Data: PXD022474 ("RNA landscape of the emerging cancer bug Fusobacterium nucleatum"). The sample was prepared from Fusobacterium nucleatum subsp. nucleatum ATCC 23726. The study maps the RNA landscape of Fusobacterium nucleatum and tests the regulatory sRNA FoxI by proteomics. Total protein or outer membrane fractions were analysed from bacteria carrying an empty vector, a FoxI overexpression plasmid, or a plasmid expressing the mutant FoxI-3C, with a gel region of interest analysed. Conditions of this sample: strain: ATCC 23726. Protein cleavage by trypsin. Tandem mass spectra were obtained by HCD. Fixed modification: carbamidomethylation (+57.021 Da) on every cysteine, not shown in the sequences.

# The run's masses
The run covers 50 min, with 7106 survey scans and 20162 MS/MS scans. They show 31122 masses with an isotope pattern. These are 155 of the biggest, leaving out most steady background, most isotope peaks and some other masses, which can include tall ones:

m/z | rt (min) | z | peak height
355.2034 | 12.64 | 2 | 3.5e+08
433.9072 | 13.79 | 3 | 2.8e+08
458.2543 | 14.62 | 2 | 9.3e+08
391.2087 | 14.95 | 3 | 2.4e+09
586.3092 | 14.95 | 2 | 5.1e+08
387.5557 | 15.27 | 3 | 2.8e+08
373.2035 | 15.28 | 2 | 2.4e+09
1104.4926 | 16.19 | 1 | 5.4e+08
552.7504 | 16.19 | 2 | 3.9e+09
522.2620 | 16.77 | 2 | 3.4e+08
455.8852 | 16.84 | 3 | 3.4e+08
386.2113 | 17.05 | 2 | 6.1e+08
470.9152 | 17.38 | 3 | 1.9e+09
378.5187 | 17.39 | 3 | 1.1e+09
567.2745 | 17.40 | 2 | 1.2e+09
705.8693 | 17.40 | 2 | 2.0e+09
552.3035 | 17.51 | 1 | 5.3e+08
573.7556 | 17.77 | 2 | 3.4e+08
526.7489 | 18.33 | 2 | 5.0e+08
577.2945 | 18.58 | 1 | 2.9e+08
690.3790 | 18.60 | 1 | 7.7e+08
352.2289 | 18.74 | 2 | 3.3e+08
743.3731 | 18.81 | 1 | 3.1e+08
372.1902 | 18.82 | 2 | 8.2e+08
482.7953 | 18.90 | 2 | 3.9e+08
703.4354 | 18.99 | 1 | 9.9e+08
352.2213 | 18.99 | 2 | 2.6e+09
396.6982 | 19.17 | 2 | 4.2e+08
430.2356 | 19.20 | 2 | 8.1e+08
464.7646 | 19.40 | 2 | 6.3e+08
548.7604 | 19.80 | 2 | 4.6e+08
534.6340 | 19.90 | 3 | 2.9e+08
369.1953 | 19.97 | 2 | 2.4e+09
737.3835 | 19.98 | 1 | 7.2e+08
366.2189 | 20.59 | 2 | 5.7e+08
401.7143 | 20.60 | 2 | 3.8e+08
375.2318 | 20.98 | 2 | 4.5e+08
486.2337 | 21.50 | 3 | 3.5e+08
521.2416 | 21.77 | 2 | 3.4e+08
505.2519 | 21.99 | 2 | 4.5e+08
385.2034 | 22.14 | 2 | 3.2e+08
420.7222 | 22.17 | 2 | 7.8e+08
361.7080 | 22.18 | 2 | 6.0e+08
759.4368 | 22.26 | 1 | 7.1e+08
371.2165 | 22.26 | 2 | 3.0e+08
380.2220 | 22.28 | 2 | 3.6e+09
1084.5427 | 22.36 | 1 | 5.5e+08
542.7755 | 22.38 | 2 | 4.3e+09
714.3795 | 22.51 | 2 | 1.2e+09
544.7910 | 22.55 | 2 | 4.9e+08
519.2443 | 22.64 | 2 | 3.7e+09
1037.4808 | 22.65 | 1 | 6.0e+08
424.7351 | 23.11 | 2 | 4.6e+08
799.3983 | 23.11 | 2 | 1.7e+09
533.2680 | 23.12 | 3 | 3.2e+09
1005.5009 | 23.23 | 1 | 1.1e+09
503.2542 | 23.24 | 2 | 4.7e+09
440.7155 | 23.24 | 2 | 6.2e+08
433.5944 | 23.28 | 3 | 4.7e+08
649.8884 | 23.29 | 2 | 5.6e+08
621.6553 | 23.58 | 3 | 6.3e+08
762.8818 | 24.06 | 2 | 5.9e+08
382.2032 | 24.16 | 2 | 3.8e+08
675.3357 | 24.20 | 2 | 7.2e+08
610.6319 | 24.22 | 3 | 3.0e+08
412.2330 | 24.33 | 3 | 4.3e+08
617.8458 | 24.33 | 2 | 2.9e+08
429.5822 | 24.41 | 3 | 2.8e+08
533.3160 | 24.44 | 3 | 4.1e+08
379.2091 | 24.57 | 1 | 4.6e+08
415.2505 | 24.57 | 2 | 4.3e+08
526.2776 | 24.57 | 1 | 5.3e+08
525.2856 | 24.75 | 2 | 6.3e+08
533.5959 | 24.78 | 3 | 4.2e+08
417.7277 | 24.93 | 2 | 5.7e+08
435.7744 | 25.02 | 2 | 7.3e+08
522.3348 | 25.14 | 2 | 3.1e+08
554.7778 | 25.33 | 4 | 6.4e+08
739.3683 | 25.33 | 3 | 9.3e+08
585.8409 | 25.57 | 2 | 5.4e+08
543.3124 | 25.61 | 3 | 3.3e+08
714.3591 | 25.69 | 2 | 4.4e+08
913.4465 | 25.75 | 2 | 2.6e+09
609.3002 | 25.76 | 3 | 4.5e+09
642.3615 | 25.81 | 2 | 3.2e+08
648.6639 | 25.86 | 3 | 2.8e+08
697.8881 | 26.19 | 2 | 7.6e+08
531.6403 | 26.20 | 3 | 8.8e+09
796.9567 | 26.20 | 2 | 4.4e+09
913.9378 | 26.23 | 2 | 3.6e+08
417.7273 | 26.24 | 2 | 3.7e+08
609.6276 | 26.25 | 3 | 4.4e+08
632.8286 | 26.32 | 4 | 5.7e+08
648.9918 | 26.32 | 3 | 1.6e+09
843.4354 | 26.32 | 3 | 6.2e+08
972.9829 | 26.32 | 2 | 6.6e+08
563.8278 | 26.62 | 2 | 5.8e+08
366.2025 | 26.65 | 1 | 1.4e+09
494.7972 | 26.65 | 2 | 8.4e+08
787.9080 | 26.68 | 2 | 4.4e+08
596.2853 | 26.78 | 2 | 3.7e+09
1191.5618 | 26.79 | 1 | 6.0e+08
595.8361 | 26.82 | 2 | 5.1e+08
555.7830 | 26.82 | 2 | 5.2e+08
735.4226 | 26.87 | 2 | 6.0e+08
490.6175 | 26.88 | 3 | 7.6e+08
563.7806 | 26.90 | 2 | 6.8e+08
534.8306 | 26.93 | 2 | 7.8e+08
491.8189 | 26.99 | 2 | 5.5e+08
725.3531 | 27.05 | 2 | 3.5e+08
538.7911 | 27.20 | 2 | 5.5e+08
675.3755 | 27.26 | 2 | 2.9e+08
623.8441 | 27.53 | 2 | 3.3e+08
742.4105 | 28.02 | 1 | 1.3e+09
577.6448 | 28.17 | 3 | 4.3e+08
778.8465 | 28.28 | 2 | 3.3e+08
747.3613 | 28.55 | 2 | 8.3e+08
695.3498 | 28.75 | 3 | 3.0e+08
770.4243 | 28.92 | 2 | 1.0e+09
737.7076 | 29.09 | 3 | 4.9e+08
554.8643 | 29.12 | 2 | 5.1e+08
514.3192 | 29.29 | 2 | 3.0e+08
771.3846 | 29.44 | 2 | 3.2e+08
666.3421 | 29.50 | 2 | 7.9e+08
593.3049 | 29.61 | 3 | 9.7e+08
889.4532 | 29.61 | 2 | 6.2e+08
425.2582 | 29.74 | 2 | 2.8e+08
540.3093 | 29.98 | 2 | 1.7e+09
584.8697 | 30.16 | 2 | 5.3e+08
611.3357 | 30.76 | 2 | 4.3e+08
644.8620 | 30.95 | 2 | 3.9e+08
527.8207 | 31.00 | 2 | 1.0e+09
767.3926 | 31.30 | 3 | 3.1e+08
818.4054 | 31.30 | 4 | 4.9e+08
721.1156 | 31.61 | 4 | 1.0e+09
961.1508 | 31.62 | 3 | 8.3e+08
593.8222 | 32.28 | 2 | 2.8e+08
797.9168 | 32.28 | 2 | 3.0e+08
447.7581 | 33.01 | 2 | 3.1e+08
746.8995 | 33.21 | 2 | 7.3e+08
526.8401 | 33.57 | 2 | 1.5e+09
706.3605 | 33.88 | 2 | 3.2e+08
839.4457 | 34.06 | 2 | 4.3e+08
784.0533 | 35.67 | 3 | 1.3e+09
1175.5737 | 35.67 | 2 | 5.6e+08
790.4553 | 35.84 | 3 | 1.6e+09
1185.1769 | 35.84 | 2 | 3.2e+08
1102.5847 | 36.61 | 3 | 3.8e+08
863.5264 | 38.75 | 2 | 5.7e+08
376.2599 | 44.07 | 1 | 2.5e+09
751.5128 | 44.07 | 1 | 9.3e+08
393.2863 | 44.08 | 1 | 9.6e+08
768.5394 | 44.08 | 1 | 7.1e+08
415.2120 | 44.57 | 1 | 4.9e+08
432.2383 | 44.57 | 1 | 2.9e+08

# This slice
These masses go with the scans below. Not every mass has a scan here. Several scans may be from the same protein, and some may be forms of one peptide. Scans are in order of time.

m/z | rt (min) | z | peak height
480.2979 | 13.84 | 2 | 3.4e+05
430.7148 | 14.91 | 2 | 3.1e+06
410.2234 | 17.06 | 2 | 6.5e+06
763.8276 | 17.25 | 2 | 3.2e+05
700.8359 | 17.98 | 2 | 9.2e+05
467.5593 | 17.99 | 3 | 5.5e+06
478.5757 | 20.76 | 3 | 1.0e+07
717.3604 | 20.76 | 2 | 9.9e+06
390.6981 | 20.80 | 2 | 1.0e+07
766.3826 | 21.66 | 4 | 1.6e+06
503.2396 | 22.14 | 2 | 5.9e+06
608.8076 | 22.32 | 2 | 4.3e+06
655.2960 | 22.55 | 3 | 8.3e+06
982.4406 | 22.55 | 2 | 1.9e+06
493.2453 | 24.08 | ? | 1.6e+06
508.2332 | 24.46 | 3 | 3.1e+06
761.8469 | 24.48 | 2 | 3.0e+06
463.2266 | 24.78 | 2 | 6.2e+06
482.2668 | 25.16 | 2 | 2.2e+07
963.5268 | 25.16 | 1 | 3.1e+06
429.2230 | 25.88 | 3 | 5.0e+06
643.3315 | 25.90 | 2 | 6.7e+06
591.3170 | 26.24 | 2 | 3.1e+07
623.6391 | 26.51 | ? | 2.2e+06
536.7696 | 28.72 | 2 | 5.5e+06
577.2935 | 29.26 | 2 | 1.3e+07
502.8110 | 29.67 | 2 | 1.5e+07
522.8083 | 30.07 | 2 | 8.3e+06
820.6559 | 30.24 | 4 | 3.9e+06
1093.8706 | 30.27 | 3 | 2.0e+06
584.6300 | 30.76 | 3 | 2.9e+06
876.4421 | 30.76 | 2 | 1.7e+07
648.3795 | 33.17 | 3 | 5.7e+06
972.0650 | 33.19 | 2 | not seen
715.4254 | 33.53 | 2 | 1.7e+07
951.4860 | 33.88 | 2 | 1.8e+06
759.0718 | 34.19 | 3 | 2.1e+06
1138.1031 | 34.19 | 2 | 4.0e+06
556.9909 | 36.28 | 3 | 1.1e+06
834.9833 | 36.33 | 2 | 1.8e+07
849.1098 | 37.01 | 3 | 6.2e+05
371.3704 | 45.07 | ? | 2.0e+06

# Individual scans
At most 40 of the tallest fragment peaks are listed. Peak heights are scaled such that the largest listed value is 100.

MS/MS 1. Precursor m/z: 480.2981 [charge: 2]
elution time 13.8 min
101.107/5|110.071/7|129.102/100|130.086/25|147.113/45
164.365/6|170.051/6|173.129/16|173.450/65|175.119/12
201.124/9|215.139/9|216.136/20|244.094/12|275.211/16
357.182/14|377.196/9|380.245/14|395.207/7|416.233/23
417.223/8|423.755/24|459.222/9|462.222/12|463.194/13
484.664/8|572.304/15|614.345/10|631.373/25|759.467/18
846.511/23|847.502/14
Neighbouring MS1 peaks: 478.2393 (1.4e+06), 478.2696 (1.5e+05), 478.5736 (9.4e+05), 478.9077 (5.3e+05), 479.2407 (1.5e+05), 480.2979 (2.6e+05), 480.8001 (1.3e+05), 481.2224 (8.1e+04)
Labelled peaks:
101.107: imm K
129.102: y1-H2O
130.086: y1-NH3
147.113: y1
173.129: a2
201.124: b2
216.136: internal SK
244.094: internal NE
275.211: y2
380.245: y6 2+
423.755: y7 2+
459.222: internal SKNE
572.304: b5
614.345: y5-NH3
631.373: y5
759.467: y6
846.511: y7
Top hit: LSKNEIKK
How sure: high
Lower-ranked matches: none

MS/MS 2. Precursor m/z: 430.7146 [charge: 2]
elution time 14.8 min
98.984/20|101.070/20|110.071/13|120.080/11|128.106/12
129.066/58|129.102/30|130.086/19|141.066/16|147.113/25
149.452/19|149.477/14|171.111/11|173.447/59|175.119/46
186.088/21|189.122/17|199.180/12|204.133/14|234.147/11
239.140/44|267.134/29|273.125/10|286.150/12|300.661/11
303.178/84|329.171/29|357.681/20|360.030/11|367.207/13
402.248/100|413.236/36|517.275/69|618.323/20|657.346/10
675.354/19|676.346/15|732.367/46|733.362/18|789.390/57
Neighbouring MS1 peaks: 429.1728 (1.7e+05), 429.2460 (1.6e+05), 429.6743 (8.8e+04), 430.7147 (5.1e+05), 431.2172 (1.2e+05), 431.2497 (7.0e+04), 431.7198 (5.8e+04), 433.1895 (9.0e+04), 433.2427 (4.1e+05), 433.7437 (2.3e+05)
Labelled peaks:
101.070: a2
129.066: b2
175.119: y1
186.088: b3
286.150: y3-NH3
300.661: y6-H2O 2+
303.178: y3
329.171: y7-H2O 2+
357.681: y8-H2O 2+
402.248: y4
517.275: y5
618.323: y6
732.367: y8
789.390: y9
Top hit: AGGGTDVGAR
How sure: very high
Lower-ranked matches: none

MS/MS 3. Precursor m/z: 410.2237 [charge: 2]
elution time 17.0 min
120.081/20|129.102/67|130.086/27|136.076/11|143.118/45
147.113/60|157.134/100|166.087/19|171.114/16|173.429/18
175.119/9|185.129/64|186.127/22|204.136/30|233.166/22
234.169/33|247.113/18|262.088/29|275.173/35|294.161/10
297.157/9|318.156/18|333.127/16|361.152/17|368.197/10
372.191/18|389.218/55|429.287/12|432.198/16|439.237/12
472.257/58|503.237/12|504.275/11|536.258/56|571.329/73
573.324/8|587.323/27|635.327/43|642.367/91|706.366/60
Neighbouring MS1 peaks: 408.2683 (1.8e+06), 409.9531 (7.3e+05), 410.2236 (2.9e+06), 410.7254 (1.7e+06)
Labelled peaks:
129.102: y1-H2O
130.086: y1-NH3
143.118: internal AV-CO
147.113: y1
157.134: a2
171.114: internal AV
185.129: b2
186.127: y2-H2O
204.136: y2
247.113: internal VM(+15.99)
262.088: internal M(+15.99)N
275.173: y3
333.127: internal M(+15.99)NA
372.191: y4-NH3
389.218: y4
432.198: internal AVM(+15.99)N
472.257: y5-CH4SO
536.258: y5
571.329: y6-CH4SO
635.327: y6
642.367: y7-CH4SO
706.366: y7
Top hit: IAVM(+15.99)NAGK
How sure: very high
Lower-ranked matches: none

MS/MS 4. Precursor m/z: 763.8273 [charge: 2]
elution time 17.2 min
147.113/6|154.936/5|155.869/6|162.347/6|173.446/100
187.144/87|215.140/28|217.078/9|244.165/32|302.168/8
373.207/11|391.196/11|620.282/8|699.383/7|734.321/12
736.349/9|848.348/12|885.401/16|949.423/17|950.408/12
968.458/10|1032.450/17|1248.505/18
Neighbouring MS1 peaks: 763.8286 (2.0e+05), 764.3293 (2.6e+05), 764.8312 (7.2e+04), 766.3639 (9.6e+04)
Labelled peaks:
147.113: y1
187.144: a2
215.140: b2
244.165: y2
302.168: b3
391.196: y3
620.282: y5
734.321: y6
848.348: y7
949.423: y8
Top hit: TLSEM(+15.99)TNNNDM(+15.99)PK
How sure: very high
Lower-ranked matches: none

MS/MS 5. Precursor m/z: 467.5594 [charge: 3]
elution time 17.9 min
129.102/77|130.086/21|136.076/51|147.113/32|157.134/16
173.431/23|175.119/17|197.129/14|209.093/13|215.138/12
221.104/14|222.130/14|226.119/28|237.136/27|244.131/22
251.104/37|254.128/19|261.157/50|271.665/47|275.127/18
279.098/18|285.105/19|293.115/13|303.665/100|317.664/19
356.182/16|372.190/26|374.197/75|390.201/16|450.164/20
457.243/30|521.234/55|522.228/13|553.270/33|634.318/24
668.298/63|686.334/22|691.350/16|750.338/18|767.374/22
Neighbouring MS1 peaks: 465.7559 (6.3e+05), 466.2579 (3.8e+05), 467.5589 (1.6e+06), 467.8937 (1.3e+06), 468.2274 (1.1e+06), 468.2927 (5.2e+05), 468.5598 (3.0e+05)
Labelled peaks:
129.102: y1-H2O
130.086: y1-NH3
136.076: imm Y
147.113: y1
237.136: b2
244.131: y2-NH3
251.104: internal DY-CO
261.157: y2
275.127: internal HH
279.098: internal DY
285.105: internal HM(+15.99)
293.115: internal YE
317.664: b5 2+
356.182: b3-H2O
372.190: y3-H2O
374.197: b3
390.201: y3
521.234: b4
553.270: y4
634.318: b5
668.298: y5
750.338: y6-NH3
767.374: y6
Top hit: VHHM(+15.99)IVDYENK
How sure: very high
Lower-ranked matches: none

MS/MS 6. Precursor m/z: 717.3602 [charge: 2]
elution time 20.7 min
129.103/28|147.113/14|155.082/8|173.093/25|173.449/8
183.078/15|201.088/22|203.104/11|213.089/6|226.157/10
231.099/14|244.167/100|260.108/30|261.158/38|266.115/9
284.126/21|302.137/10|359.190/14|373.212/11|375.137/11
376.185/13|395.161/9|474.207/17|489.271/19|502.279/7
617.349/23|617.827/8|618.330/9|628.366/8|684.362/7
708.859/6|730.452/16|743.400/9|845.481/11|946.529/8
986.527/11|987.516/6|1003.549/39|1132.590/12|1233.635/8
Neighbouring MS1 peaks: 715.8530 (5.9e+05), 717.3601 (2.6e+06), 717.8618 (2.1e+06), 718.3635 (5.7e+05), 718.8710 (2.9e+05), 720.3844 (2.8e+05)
Labelled peaks:
129.103: y1-H2O
147.113: y1
173.093: a2
183.078: b2-H2O
201.088: b2
203.104: internal TE-CO
213.089: internal TE-H2O
231.099: internal TE
261.158: y2
284.126: b3-H2O
302.137: b3
376.185: y3
489.271: y4
502.279: y9 2+
730.452: y6
845.481: y7
946.529: y8
986.527: y9-NH3
1003.549: y9
1132.590: y10
1233.635: y11
Top hit: EATEGTDLKLDNK
How sure: very high
Lower-ranked matches: none

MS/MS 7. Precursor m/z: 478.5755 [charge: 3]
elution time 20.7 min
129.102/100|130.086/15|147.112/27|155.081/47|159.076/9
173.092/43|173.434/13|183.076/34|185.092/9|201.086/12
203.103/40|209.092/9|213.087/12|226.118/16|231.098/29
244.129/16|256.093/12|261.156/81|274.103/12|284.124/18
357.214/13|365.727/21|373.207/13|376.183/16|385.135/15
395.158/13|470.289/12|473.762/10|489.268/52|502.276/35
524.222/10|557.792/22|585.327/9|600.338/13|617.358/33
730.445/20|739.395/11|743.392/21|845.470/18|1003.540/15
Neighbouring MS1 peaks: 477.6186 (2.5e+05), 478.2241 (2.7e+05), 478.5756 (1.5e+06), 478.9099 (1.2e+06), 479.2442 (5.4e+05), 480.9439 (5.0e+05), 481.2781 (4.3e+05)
The same neutral mass as scan 6, in a different charge state and at about the same time. The peaks in common include that scan's y1, y2, y3, y4, y6, y7, y9 and y9 2+.
Labelled peaks:
129.102: y1-H2O
130.086: y1-NH3
147.112: y1
159.076: internal GT
173.092: a2
183.076: b2-H2O
201.086: b2
203.103: internal TE-CO
213.087: internal TE-H2O
231.098: internal TE
244.129: y2-NH3
256.093: internal GTD-H2O
261.156: y2
274.103: internal GTD
284.124: b3-H2O
357.214: y6-NH3 2+
365.727: y6 2+
376.183: y3
473.762: y8 2+
489.268: y4
502.276: y9 2+
557.792: y10-H2O 2+
600.338: y5-NH3
617.358: y5
730.445: y6
845.470: y7
1003.540: y9
Top hit: EATEGTDLKLDNK
How sure: very high
Lower-ranked matches: none

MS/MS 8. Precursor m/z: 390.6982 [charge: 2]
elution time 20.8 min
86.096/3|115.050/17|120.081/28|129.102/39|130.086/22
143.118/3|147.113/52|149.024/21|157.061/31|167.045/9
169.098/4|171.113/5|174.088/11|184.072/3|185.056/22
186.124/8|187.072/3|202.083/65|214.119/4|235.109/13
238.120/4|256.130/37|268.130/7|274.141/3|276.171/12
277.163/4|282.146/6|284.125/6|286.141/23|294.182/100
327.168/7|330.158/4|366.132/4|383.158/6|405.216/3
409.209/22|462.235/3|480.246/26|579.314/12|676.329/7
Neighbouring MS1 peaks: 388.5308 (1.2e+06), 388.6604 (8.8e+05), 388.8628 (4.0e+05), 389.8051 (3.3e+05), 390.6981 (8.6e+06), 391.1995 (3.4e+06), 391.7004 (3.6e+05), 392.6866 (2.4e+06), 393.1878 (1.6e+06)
Labelled peaks:
120.081: imm F
129.102: y1-H2O
130.086: y1-NH3
143.118: internal VA-CO
147.113: y1
171.113: internal VA
174.088: a2
184.072: b2-H2O
185.056: b2-NH3
186.124: internal NV-CO
187.072: internal AD
202.083: b2
214.119: internal NV
276.171: y2-H2O
284.125: b3-NH3
286.141: internal VAD
294.182: y2
409.209: y3
462.235: y4-H2O
480.246: y4
579.314: y5
676.329: y6-NH3
Top hit: SNVADFK
How sure: very high
Lower-ranked matches: none

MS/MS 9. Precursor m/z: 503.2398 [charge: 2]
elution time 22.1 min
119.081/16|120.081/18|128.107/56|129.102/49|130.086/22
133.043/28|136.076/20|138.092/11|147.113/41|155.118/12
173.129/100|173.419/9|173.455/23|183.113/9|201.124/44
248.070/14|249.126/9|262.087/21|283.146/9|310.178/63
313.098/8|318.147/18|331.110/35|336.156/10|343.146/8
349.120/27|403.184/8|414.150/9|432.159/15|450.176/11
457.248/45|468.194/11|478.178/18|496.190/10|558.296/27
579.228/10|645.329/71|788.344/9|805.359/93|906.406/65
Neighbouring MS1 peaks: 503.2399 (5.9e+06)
Labelled peaks:
120.081: imm F
129.102: y1-H2O
130.086: y1-NH3
133.043: imm C(cam)
136.076: imm Y
147.113: y1
173.129: a2
183.113: b2-H2O
201.124: b2
248.070: internal CS
249.126: internal TF
262.087: internal TC
310.178: y2
318.147: internal STF-H2O
331.110: internal TCS-H2O
336.156: internal STF
343.146: b3-H2O
349.120: internal TCS
403.184: y6 2+
457.248: y3
496.190: internal CSTF
558.296: y4
645.329: y5
805.359: y6
906.406: y7
Top hit: VTCSTFYK
How sure: very high
Lower-ranked matches: none

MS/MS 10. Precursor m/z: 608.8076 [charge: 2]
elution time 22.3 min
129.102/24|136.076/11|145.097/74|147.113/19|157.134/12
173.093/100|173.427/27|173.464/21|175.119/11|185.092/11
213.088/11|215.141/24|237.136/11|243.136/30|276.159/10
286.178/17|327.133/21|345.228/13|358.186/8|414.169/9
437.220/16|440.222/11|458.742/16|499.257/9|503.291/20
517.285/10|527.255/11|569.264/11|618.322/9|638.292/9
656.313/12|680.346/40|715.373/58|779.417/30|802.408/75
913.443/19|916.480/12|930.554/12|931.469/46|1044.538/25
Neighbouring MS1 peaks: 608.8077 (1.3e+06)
Labelled peaks:
129.102: y1-H2O
145.097: a2
147.113: y1
173.093: b2
213.088: internal PD
215.141: internal LE-CO
243.136: internal LE
276.159: y2
286.178: b3
327.133: internal PDN
358.186: y6 2+
414.169: internal SPDN
440.222: internal PDNI
503.291: y4
569.264: internal PDNIE
618.322: y5
715.373: y6
802.408: y7
913.443: y8-H2O
1044.538: y9
Top hit: TALESPDNIEK
How sure: very high
Lower-ranked matches: none

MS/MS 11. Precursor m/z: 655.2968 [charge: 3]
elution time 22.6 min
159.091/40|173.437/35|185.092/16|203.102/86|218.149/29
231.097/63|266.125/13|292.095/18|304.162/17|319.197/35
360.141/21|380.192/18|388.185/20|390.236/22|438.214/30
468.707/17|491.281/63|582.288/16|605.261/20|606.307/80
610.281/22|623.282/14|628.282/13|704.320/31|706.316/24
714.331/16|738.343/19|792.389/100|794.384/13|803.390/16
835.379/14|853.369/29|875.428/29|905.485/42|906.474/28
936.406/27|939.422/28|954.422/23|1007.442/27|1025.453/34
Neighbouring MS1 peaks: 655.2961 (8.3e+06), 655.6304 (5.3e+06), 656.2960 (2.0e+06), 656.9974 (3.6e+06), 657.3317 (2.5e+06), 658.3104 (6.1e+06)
Labelled peaks:
159.091: imm W
203.102: a2
218.149: y2
231.097: b2
266.125: internal HQ
319.197: y3
360.141: b3
380.192: internal ELH
388.185: y7-NH3 2+
390.236: y4
468.707: b8-H2O 2+
491.281: y5
582.288: a5
605.261: y11-NH3 2+
606.307: y6
610.281: b5
738.343: b6
792.389: y7
853.369: b7
875.428: y8-CH4SO
936.406: b8-H2O
939.422: y8
954.422: b8
1007.442: b9-H2O
1025.453: b9
Top hit: TEELHQDTAM(+15.99)WDTATAK
How sure: very high
Lower-ranked matches: none

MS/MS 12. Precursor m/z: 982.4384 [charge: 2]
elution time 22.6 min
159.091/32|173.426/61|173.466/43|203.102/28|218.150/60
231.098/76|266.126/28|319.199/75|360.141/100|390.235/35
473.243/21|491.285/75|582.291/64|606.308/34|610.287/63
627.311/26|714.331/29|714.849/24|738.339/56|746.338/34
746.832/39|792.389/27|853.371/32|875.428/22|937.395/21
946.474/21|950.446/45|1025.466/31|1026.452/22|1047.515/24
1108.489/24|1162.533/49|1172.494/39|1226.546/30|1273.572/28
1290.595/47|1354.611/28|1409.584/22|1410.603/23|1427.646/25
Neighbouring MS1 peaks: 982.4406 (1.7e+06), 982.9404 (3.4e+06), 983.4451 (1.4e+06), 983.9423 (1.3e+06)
Same neutral mass as scan 11, at another charge and at about the same time. The peaks in common include that scan's b7, b9, y2, y3, y4, y5, y6 and y7.
Labelled peaks:
159.091: imm W
203.102: a2
218.150: y2
231.098: b2
266.126: internal HQ
319.199: y3
360.141: b3
390.235: y4
491.285: y5
582.291: a5
606.308: y6
610.287: b5
714.331: y13-CH4SO 2+
738.339: b6
746.338: y13 2+
792.389: y7
853.371: b7
875.428: y8-CH4SO
937.395: b8-NH3
950.446: p-CH4SO 2+
1025.466: b9
1047.515: y10-CH4SO
1108.489: b10-CH4SO
1172.494: b10
1226.546: y11
1290.595: y12-CH4SO
1354.611: y12
Top hit: TEELHQDTAM(+15.99)WDTATAK
How sure: very high
Lower-ranked matches: none

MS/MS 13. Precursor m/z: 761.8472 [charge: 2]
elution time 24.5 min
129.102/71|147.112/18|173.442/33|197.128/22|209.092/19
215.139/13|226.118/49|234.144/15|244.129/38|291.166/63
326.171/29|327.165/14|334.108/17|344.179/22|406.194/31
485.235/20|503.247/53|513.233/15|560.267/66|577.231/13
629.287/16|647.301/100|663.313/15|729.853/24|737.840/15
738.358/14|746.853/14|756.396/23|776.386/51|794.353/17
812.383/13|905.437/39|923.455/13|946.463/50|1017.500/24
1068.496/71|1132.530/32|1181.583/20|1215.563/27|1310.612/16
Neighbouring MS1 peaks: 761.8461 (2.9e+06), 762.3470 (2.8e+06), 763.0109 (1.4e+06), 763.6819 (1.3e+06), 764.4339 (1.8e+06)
Labelled peaks:
129.102: y1-H2O
147.112: y1
226.118: b2-H2O
234.144: y2
244.129: b2
291.166: y3
327.165: b3-CH4SO
334.108: internal M(+15.99)DA
406.194: y4
485.235: y5-H2O
503.247: y5
513.233: b5-CH4SO
560.267: y6
577.231: b5
629.287: y7-H2O
647.301: y7
946.463: y9
1017.500: y10
1132.530: y11
1215.563: y12-CH4SO
Top hit: DKM(+15.99)DAWLSGPN(+0.98)GSK
How sure: very high
Lower-ranked matches: none

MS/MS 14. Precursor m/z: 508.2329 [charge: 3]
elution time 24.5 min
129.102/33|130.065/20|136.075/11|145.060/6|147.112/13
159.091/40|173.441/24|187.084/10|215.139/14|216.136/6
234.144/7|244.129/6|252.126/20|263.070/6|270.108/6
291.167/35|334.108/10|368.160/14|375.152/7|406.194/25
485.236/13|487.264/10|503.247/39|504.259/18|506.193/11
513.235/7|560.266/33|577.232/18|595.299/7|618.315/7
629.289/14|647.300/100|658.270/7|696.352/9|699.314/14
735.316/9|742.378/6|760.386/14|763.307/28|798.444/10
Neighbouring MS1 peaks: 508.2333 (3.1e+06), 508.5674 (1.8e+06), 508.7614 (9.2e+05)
The same neutral mass as scan 13, at another charge and at about the same time. The peaks in common include scan 13's b5, y1, y2, y3, y4, y5, y6 and y7.
Labelled peaks:
129.102: y1-H2O
145.060: internal SG
147.112: y1
159.091: imm W
187.084: b3-H2O 2+
216.136: a2
234.144: y2
244.129: b2
252.126: y5 2+
263.070: internal M(+15.99)D
270.108: internal GPN(+0.98)
291.167: y3
334.108: internal M(+15.99)DA
406.194: y4
485.236: y5-H2O
503.247: y5
506.193: b4
513.235: b5-CH4SO
560.266: y6
577.232: b5
629.289: y7-H2O
647.300: y7
699.314: b6-CH4SO
735.316: a6
742.378: y8-H2O
760.386: y8
763.307: b6
Top hit: DKM(+15.99)DAWLSGPN(+0.98)GSK
How sure: very high
Lower-ranked matches: none

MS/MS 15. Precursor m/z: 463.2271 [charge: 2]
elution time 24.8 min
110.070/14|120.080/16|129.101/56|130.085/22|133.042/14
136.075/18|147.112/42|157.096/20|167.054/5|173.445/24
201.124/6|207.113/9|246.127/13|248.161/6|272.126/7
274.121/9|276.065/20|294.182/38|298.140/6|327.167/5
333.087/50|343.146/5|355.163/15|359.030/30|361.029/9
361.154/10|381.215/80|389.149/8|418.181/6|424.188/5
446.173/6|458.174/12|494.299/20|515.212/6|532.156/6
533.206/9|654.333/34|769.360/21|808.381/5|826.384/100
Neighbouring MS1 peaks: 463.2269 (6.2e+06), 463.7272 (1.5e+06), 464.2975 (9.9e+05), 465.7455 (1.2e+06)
Labelled peaks:
120.080: imm F
129.101: a2
130.085: y1-NH3
133.042: imm C(cam)
147.112: y1
157.096: b2
201.124: internal IS
246.127: internal CI-CO
272.126: b3
274.121: internal CI
276.065: internal DC
294.182: y2
333.087: internal GDC
343.146: internal CIS-H2O
361.154: internal CIS
381.215: y3
389.149: internal DCI
446.173: internal GDCI
494.299: y4
654.333: y5
769.360: y6
808.381: y7-H2O
826.384: y7
Top hit: VGDCISFK
How sure: very high
Lower-ranked matches: none

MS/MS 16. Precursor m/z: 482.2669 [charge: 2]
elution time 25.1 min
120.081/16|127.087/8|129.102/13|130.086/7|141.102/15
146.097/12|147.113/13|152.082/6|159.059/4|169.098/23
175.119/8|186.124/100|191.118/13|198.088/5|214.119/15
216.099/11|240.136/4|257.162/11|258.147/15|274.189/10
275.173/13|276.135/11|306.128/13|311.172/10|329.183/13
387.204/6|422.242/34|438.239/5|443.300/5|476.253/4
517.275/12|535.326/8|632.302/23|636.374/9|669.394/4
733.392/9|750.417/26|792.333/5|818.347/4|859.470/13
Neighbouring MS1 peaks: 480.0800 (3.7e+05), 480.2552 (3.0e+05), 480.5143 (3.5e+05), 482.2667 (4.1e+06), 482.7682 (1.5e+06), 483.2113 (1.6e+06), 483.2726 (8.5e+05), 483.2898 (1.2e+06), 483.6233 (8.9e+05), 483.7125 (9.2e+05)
Labelled peaks:
120.081: imm F
129.102: y1-H2O
130.086: y1-NH3
147.113: y1
186.124: a2
198.088: internal NT-H2O
214.119: b2
216.099: internal NT
257.162: y2-H2O
258.147: y2-NH3
275.173: y2
276.135: internal FQ
311.172: internal NTI-H2O
329.183: internal NTI
422.242: y3
476.253: internal NTIF
535.326: y4
636.374: y5
733.392: y6-NH3
750.417: y6
Top hit: NVNTIFQK
How sure: very high
Lower-ranked matches: none

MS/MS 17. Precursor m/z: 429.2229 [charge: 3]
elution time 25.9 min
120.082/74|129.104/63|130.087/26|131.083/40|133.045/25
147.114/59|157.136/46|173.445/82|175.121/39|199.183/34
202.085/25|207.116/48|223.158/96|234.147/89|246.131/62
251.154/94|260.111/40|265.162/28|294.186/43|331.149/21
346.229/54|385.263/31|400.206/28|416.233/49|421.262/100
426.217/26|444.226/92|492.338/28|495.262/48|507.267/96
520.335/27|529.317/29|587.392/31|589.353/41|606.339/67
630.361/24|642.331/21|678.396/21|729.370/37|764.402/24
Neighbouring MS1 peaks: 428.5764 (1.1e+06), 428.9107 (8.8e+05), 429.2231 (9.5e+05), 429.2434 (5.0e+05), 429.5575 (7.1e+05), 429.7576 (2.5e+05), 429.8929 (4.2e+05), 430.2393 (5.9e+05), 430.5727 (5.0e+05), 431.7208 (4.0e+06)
Labelled peaks:
120.082: imm F
129.104: y1-H2O
130.087: y1-NH3
147.114: y1
294.186: y2
416.233: a4
426.217: b4-H2O
444.226: b4
495.262: y4
642.331: y5
729.370: y6
Top hit: GRETISFSNFK
How sure: very high
Lower-ranked matches: none
Likely interfering peptide: HLLGVSAVCISK, 3+, precursor 428.58. Ions: y2 234.147, b2 251.154, b4 421.262, y4 507.267, y5 606.339, y7 764.402

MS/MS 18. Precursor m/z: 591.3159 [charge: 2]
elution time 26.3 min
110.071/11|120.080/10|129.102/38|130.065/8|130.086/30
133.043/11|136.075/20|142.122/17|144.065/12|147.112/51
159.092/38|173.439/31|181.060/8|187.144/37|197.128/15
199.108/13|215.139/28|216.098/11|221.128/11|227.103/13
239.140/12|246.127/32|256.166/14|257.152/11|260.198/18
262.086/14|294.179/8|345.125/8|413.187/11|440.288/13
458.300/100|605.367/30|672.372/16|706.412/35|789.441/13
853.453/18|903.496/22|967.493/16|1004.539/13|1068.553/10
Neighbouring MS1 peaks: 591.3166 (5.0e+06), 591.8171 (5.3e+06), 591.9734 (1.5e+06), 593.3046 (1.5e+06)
Labelled peaks:
120.080: imm F
129.102: y1-H2O
130.086: y1-NH3
147.112: y1
187.144: a2
197.128: b2-H2O
199.108: internal PT
215.139: b2
216.098: internal TN
260.198: y2
262.086: internal NM(+15.99)
294.179: y5-H2O 2+
440.288: y4-H2O
458.300: y4
605.367: y5
706.412: y6
853.453: y7
903.496: y8-CH4SO
967.493: y8
1004.539: y9-CH4SO
1068.553: y9
Top hit: ITNM(+15.99)TFPTIK
How sure: very high
Lower-ranked matches: none

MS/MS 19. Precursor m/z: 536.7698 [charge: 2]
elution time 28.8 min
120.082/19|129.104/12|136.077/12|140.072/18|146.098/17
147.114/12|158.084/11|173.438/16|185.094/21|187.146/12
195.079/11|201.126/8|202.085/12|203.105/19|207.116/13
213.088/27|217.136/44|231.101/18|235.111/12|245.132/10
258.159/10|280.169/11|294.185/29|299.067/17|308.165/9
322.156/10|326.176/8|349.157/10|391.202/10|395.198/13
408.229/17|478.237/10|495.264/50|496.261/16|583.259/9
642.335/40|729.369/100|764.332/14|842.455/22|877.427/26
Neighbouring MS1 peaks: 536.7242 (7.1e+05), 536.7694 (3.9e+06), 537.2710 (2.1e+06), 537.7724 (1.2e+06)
Relative to scan 17, this peptide measures about 213.12 Da lighter. Recurring here: scan 17's y1, y2, y4, y5 and y6. Shifted by that mass: that scan's b4 to 231.101 (b2 here).
Labelled peaks:
120.082: imm F
129.104: y1-H2O
147.114: y1
201.126: internal IS
202.085: internal SN
203.105: a2
207.116: internal SF-CO
213.088: b2-H2O
231.101: b2
235.111: internal SF
294.185: y2
326.176: b3-H2O
349.157: internal FSN
391.202: y3-NH3
408.229: y3
478.237: y4-NH3
495.264: y4
642.335: y5
729.369: y6
842.455: y7
Top hit: ETISFSNFK
How sure: very high
Lower-ranked matches: none

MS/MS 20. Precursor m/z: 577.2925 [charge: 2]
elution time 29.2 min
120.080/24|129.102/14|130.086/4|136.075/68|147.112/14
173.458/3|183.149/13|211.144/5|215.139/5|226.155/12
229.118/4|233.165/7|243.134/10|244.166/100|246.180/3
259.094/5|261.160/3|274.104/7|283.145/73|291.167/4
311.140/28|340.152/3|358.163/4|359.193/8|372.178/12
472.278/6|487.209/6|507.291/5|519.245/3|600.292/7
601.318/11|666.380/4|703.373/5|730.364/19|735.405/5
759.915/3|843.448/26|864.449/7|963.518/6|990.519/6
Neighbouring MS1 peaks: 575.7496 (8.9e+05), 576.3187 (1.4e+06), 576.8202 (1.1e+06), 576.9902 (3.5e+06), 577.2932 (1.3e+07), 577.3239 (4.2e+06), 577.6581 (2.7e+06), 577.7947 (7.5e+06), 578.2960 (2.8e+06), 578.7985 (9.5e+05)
Labelled peaks:
120.080: imm F
129.102: y1-H2O
130.086: y1-NH3
136.075: imm Y
147.112: y1
215.139: internal IE-CO
226.155: y2-H2O
229.118: internal ID
233.165: internal FI-CO
243.134: internal IE
244.166: y2
259.094: internal EE
261.160: internal FI
283.145: a2
311.140: b2
340.152: internal EID-H2O
358.163: internal EID
359.193: y3
372.178: internal IEE
472.278: y4
519.245: internal FIEE
601.318: y5
730.364: y6
843.448: y7
990.519: y8
Top hit: YFIEEIDPK
How sure: very high
Lower-ranked matches: none

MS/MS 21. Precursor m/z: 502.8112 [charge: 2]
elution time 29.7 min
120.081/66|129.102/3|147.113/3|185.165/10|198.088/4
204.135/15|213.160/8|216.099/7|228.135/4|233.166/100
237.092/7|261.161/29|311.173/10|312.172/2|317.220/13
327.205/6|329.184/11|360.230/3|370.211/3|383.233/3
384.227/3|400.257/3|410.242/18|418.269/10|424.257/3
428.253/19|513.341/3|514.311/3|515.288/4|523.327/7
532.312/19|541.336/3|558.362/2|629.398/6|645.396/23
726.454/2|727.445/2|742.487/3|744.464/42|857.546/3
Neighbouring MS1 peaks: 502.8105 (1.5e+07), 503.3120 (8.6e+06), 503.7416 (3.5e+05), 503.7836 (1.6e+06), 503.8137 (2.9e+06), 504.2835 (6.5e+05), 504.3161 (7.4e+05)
Labelled peaks:
120.081: imm F
129.102: y1-H2O
147.113: y1
185.165: internal IV-CO
198.088: internal NT-H2O
204.135: y2
213.160: internal IV
216.099: internal NT
228.135: internal IN
233.166: a2
261.161: b2
311.173: internal INT-H2O
317.220: y3
327.205: internal VIN
329.184: internal INT
360.230: b3
400.257: y4-H2O
418.269: y4
428.253: internal VINT
515.288: y5-NH3
532.312: y5
645.396: y6
726.454: y7-H2O
727.445: y7-NH3
744.464: y7
857.546: y8
Top hit: FIVINTIGK
How sure: very high
Lower-ranked matches: none

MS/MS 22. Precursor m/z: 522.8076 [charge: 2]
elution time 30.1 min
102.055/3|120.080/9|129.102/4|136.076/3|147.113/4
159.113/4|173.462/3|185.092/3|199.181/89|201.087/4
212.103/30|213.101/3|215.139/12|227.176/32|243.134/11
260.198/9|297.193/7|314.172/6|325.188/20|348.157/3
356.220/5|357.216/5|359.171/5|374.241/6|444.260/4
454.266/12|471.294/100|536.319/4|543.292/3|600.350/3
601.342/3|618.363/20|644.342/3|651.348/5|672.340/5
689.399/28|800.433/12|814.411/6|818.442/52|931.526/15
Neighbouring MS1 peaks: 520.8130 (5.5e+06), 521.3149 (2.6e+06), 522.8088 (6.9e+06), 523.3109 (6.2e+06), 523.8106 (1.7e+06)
Labelled peaks:
102.055: imm E
120.080: imm F
129.102: y1-H2O
147.113: y1
199.181: a2
201.087: internal EA
212.103: internal PN
215.139: internal LE-CO
227.176: b2
243.134: internal LE
260.198: y2
314.172: internal LEA
325.188: internal PNI
348.157: internal EAF
356.220: b3
357.216: y3-NH3
359.171: internal FPN
374.241: y3
454.266: y4-NH3
471.294: y4
618.363: y5
689.399: y6
800.433: y7-H2O
818.442: y7
931.526: y8
Top hit: ILEAFPNIK
How sure: very high
Lower-ranked matches: none

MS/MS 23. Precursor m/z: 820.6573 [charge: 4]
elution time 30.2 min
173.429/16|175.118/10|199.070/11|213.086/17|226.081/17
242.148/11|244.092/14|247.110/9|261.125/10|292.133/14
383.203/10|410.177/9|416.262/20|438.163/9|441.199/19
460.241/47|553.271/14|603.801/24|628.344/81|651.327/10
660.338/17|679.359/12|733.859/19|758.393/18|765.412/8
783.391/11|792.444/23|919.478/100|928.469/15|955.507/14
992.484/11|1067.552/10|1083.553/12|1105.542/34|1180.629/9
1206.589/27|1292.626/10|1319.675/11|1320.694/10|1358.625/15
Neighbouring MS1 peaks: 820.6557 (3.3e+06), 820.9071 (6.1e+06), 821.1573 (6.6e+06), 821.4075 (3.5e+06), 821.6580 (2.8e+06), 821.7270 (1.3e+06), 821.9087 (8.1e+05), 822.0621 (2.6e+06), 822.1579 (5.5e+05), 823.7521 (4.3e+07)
Labelled peaks:
175.118: y1
213.086: internal PD
226.081: b2-H2O
242.148: internal IQ
244.092: b2
247.110: internal VM(+15.99)
261.125: internal M(+15.99)L
383.203: y7 2+
410.177: internal YVM(+15.99)
416.262: y4
438.163: b4-H2O
441.199: internal PDLD
460.241: y9 2+
553.271: y11 2+
603.801: y12 2+
628.344: y6
651.327: y13-H2O 2+
660.338: y13 2+
733.859: y14 2+
765.412: y7
783.391: y15 2+
919.478: y9
1105.542: y11
1206.589: y12
1292.626: b12-H2O
1319.675: y13
Top hit: ENPDLDLNKDGVIQYVM(+15.99)LTGEPGHPDAVAR
How sure: high
Lower-ranked matches: none

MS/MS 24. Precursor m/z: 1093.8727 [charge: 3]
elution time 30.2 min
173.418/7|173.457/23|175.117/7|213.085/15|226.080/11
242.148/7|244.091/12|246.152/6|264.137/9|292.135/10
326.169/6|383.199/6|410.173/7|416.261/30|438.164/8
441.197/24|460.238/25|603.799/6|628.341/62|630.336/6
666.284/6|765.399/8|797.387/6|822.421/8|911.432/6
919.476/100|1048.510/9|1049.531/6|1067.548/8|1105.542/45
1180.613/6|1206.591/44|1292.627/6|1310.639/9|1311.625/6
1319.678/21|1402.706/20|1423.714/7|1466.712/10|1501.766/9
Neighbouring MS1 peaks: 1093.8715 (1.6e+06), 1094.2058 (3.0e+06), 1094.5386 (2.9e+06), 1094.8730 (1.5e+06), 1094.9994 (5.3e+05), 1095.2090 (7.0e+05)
The same neutral mass as scan 23, at another charge and at about the same time. Shared peaks include that scan's y7, y7 2+, y9, y9 2+, y11, y12, y12 2+ and y13.
Labelled peaks:
175.117: y1
213.085: internal PD
226.080: b2-H2O
242.148: internal IQ
244.091: b2
246.152: y2
326.169: internal PDL
383.199: y7 2+
410.173: internal YVM(+15.99)
416.261: y4
438.164: b4-H2O
441.197: internal PDLD
460.238: y9 2+
603.799: y12 2+
628.341: y6
666.284: b6-H2O
765.399: y7
822.421: y8
919.476: y9
1048.510: y10
1105.542: y11
1206.591: y12
1292.627: b12-H2O
1310.639: b12
1319.678: y13
1402.706: y14-CH4SO
1423.714: b13
1466.712: y14
1501.766: y15-CH4SO
Top hit: ENPDLDLNKDGVIQYVM(+15.99)LTGEPGHPDAVAR
How sure: very high
Lower-ranked matches: none

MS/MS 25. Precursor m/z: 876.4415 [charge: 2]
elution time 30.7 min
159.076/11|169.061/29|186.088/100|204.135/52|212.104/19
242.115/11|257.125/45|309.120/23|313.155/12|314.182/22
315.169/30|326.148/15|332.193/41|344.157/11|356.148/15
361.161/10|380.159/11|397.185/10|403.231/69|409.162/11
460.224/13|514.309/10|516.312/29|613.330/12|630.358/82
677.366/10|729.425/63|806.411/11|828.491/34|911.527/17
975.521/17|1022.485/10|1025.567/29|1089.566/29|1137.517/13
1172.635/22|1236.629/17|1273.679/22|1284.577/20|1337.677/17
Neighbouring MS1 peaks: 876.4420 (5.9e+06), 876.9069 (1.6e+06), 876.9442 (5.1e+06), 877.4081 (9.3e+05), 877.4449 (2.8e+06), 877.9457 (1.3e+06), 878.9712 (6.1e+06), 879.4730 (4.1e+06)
Labelled peaks:
159.076: internal AS
169.061: b2-NH3
186.088: b2
204.135: y2
257.125: b3
314.182: y3-H2O
315.169: y3-NH3
326.148: b4-H2O
332.193: y3
344.157: b4
397.185: b5-H2O
403.231: y4
460.224: internal NM(+15.99)VV
516.312: y5
613.330: y6-NH3
630.358: y6
729.425: y7
828.491: y8
911.527: y9-CH4SO
975.521: y9
1089.566: y10
1172.635: y11-CH4SO
1236.629: y11
1337.677: y12
Top hit: GQASATFNM(+15.99)VVNLAQGK
How sure: very high
Lower-ranked matches: none

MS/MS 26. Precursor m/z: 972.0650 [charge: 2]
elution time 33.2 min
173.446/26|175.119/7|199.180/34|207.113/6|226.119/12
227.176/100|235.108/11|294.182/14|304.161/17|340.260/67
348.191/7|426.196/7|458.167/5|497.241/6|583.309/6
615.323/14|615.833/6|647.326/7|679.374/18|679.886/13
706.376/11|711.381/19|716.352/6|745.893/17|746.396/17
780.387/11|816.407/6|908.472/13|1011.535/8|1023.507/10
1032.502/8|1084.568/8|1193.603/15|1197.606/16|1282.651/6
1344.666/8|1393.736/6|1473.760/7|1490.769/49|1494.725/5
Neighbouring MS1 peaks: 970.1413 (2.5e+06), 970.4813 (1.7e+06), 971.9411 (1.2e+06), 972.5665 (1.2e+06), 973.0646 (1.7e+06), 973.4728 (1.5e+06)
Labelled peaks:
199.180: a2
227.176: b2
294.182: y2
340.260: b3
583.309: internal PSIGID
745.893: y14 2+
746.396: y14 2+ isotope
780.387: y7
908.472: y8
1023.507: y9
1193.603: y11
1393.736: y13
1473.760: y14-NH3
1490.769: y14
Top hit: IILIPSIGIDKSNVADFK
How sure: very high
Lower-ranked matches: none

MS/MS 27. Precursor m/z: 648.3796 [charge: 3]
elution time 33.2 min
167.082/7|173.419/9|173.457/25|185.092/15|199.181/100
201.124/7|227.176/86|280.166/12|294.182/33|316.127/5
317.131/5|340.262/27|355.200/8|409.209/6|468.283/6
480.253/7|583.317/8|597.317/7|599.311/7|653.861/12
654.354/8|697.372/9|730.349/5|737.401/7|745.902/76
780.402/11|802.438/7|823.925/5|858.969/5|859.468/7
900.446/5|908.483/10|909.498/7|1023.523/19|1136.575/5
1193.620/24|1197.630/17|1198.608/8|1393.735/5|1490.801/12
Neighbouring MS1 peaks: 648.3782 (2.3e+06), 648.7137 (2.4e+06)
The same neutral mass as scan 26, in a different charge state and at about the same time. The peaks in common include scan 26's y2, y7, y8, y9, y11, y13, y14 and y14 2+.
Labelled peaks:
167.082: internal PS-H2O
185.092: internal PS
199.181: a2
201.124: internal SI
227.176: b2
294.182: y2
340.262: b3
355.200: internal PSIG
409.209: y3
468.283: internal PSIGI
480.253: y4
597.317: y11 2+
653.861: y12 2+
697.372: y13 2+
745.902: y14 2+
780.402: y7
802.438: y15 2+
858.969: y16 2+
859.468: y16 2+ isotope
908.483: y8
1023.523: y9
1136.575: y10
1193.620: y11
1393.735: y13
1490.801: y14
Top hit: IILIPSIGIDKSNVADFK
How sure: very high
Lower-ranked matches: none

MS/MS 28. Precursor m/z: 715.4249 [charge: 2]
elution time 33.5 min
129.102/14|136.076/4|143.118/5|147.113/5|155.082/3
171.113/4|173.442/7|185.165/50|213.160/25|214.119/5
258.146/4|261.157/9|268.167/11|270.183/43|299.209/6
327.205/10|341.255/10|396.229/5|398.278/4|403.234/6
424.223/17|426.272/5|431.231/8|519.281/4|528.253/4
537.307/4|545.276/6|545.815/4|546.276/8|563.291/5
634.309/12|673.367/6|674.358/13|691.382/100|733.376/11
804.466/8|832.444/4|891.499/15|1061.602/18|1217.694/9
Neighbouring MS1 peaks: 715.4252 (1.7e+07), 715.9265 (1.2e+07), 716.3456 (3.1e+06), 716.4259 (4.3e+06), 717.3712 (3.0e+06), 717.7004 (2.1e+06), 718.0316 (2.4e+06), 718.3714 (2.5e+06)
Labelled peaks:
129.102: y1-H2O
136.076: imm Y
143.118: internal IG-CO
147.113: y1
155.082: internal PG
171.113: internal IG
185.165: a2
213.160: b2
214.119: internal GVG
258.146: internal GIS
261.157: y2
268.167: internal IPG
270.183: b3
327.205: internal IGVG
398.278: a5
424.223: y3
426.272: b5
431.231: internal PGIY
537.307: y4
545.276: internal PGIYN
674.358: y6-NH3
691.382: y6
804.466: y7
891.499: y8
1061.602: y10
1217.694: y12
Top hit: VIGVGISIPGIYNK
How sure: very high
Lower-ranked matches: none

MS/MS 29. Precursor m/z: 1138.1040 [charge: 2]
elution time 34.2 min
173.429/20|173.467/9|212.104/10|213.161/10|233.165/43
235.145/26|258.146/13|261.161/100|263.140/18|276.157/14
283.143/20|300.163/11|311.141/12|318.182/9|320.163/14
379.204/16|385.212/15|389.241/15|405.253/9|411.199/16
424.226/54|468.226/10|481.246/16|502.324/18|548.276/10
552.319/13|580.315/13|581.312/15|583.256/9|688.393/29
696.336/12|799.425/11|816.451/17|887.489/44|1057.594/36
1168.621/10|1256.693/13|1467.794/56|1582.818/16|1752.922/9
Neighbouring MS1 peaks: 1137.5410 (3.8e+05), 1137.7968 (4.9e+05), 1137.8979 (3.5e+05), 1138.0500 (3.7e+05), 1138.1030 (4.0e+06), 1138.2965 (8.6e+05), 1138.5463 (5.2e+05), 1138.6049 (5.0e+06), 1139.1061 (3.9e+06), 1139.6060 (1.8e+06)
Labelled peaks:
212.104: internal PN
233.165: a2
235.145: internal YV-CO
258.146: y2-H2O
261.161: b2
263.140: internal YV
276.157: y2
283.143: internal PNA
311.141: internal FY
320.163: internal YVG
385.212: internal VGID
389.241: y3
411.199: internal PNAQ
424.226: b3
468.226: internal PNAQG
502.324: y4
552.319: a5
580.315: b5
688.393: y6
799.425: y7-NH3
816.451: y7
887.489: y8
1057.594: y10
1168.621: y11-NH3
1256.693: y12
1467.794: y14
1582.818: y15
1752.922: y17
Top hit: LFYVGIDPNAQGIAQGELIEK
How sure: very high
Lower-ranked matches: none

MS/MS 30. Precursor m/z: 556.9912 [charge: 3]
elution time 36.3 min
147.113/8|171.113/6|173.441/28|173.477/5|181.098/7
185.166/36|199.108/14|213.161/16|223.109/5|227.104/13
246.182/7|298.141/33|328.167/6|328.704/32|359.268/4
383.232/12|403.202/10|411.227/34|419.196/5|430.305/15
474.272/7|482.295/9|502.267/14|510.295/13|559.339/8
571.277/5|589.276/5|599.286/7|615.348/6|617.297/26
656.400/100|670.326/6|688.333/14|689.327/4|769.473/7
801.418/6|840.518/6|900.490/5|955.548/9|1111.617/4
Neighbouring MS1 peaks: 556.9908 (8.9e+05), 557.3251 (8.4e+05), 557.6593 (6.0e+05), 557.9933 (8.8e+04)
Labelled peaks:
147.113: y1
171.113: internal PT-CO
181.098: internal PT-H2O
185.166: a2
199.108: internal PT
213.161: b2
227.104: internal PE
246.182: y2
298.141: internal PEA
328.704: y6 2+
359.268: y3
403.202: internal PTFG
411.227: internal ALPE
419.196: internal FGVD
430.305: y4
502.267: internal PTFGV
510.295: internal PEALV
559.339: y5
615.348: b6
617.297: internal PTFGVD
656.400: y6
769.473: y7
840.518: y8
900.490: b9
955.548: y9
1111.617: y11
Top hit: VLPTFGVDALPEALVK
How sure: very high
Lower-ranked matches: none

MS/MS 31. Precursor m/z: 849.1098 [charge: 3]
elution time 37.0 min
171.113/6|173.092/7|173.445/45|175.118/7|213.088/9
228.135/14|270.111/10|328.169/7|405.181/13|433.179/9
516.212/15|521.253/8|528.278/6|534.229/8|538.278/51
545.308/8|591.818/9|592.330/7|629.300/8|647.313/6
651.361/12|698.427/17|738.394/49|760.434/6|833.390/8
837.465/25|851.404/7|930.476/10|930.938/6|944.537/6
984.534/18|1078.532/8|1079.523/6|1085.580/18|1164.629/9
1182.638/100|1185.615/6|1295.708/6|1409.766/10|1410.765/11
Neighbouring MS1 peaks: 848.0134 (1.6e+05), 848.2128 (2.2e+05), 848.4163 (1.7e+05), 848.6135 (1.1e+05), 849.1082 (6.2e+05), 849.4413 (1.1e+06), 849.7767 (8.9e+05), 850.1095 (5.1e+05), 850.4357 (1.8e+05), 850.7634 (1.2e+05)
Labelled peaks:
171.113: internal IG
173.092: b2
175.118: y1
213.088: internal PD
228.135: internal IN
270.111: internal PDG
521.253: y4-NH3
538.278: y4
591.818: y10 2+
651.361: y5
738.394: y6
837.465: y7
984.534: y8
1085.580: y9
1164.629: y10-H2O
1182.638: y10
1295.708: y11
1409.766: y12
1410.765: y12 isotope
Top hit: ATPDGYTIGFINLPTFVSLPHER
How sure: very high
Lower-ranked matches: none

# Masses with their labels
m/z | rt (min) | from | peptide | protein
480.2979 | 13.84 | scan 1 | LSKNEIKK | potA
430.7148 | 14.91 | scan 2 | AGGGTDVGAR | Recombinase RecA (D5RCY7)
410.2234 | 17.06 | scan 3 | IAVM(+15.99)NAGK | potA
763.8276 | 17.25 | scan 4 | TLSEM(+15.99)TNNNDM(+15.99)PK | htpG
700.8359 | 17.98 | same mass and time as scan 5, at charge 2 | VHHM(+15.99)IVDYENK | xylR
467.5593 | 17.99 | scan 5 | VHHM(+15.99)IVDYENK | xylR
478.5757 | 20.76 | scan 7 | EATEGTDLKLDNK | mglB
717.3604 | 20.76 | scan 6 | EATEGTDLKLDNK | mglB
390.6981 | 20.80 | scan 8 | SNVADFK | mglB
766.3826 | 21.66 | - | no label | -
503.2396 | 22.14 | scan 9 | VTCSTFYK | xylR
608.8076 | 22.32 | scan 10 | TALESPDNIEK | Recombinase RecA (D5RCY7)
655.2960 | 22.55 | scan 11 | TEELHQDTAM(+15.99)WDTATAK | mglB
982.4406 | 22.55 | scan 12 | TEELHQDTAM(+15.99)WDTATAK | mglB
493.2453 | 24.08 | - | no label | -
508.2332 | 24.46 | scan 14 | DKM(+15.99)DAWLSGPN(+0.98)GSK | mglB
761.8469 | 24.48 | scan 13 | DKM(+15.99)DAWLSGPN(+0.98)GSK | mglB
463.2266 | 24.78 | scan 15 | VGDCISFK | xylR
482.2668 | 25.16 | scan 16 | NVNTIFQK | potA
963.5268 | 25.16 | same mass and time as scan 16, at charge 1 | NVNTIFQK | potA
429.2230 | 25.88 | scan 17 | GRETISFSNFK | xylR
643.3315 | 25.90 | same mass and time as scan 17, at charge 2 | GRETISFSNFK | xylR
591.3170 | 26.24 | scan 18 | ITNM(+15.99)TFPTIK | xylR
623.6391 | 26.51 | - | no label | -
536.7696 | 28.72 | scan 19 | ETISFSNFK | xylR
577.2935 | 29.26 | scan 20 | YFIEEIDPK | xylR
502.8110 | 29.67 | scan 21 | FIVINTIGK | xylR
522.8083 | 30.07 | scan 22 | ILEAFPNIK | xylR
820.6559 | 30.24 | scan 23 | ENPDLDLNKDGVIQYVM(+15.99)LTGEPGHPDAVAR | mglB
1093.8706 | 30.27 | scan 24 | ENPDLDLNKDGVIQYVM(+15.99)LTGEPGHPDAVAR | mglB
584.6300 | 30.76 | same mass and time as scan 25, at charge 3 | GQASATFNM(+15.99)VVNLAQGK | mglB
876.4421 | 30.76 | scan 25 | GQASATFNM(+15.99)VVNLAQGK | mglB
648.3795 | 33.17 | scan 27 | IILIPSIGIDKSNVADFK | mglB
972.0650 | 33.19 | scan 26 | IILIPSIGIDKSNVADFK | mglB
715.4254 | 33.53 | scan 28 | VIGVGISIPGIYNK | xylR
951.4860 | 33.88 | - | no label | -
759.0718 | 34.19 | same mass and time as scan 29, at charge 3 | LFYVGIDPNAQGIAQGELIEK | mglB
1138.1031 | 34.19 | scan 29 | LFYVGIDPNAQGIAQGELIEK | mglB
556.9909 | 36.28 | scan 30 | VLPTFGVDALPEALVK | mglB
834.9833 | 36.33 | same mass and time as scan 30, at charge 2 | VLPTFGVDALPEALVK | mglB
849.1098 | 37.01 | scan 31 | ATPDGYTIGFINLPTFVSLPHER | Recombinase RecA (D5RCY7)
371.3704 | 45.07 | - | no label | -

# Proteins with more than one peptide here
- Scans 1, 3 and 16: 3 peptides of Spermidine/putrescine import ATP-binding protein PotA (potA, Q8RI39). These scans cover residues 78-85, 206-213 and 290-297 of its 376 residues.
- Scans 2, 10 and 31: 3 peptides of Recombinase RecA (HMPREF0397_1072, D5RCY7). These scans cover residues 46-55, 89-111 and 278-288 of its 325 residues.
- Scans 5, 9, 15, 17, 18, 19, 20, 21, 22 and 28: 10 peptides of ROK family protein (xylR, D5RDU4). These scans cover residues 77-86, 136-144, 168-176, 181-194, 257-264, 279-289, 292-299, 305-313 and 388-398 of its 416 residues.
- Scans 6, 7, 8, 11, 12, 13, 14, 23, 24, 25, 26, 27, 29 and 30: 9 peptides of D-galactose/methyl-galactoside binding periplasmic protein MglB (mglB, D5RD12). These scans cover residues 140-160, 164-193, 208-238, 263-278 and 294-341 of its 341 residues.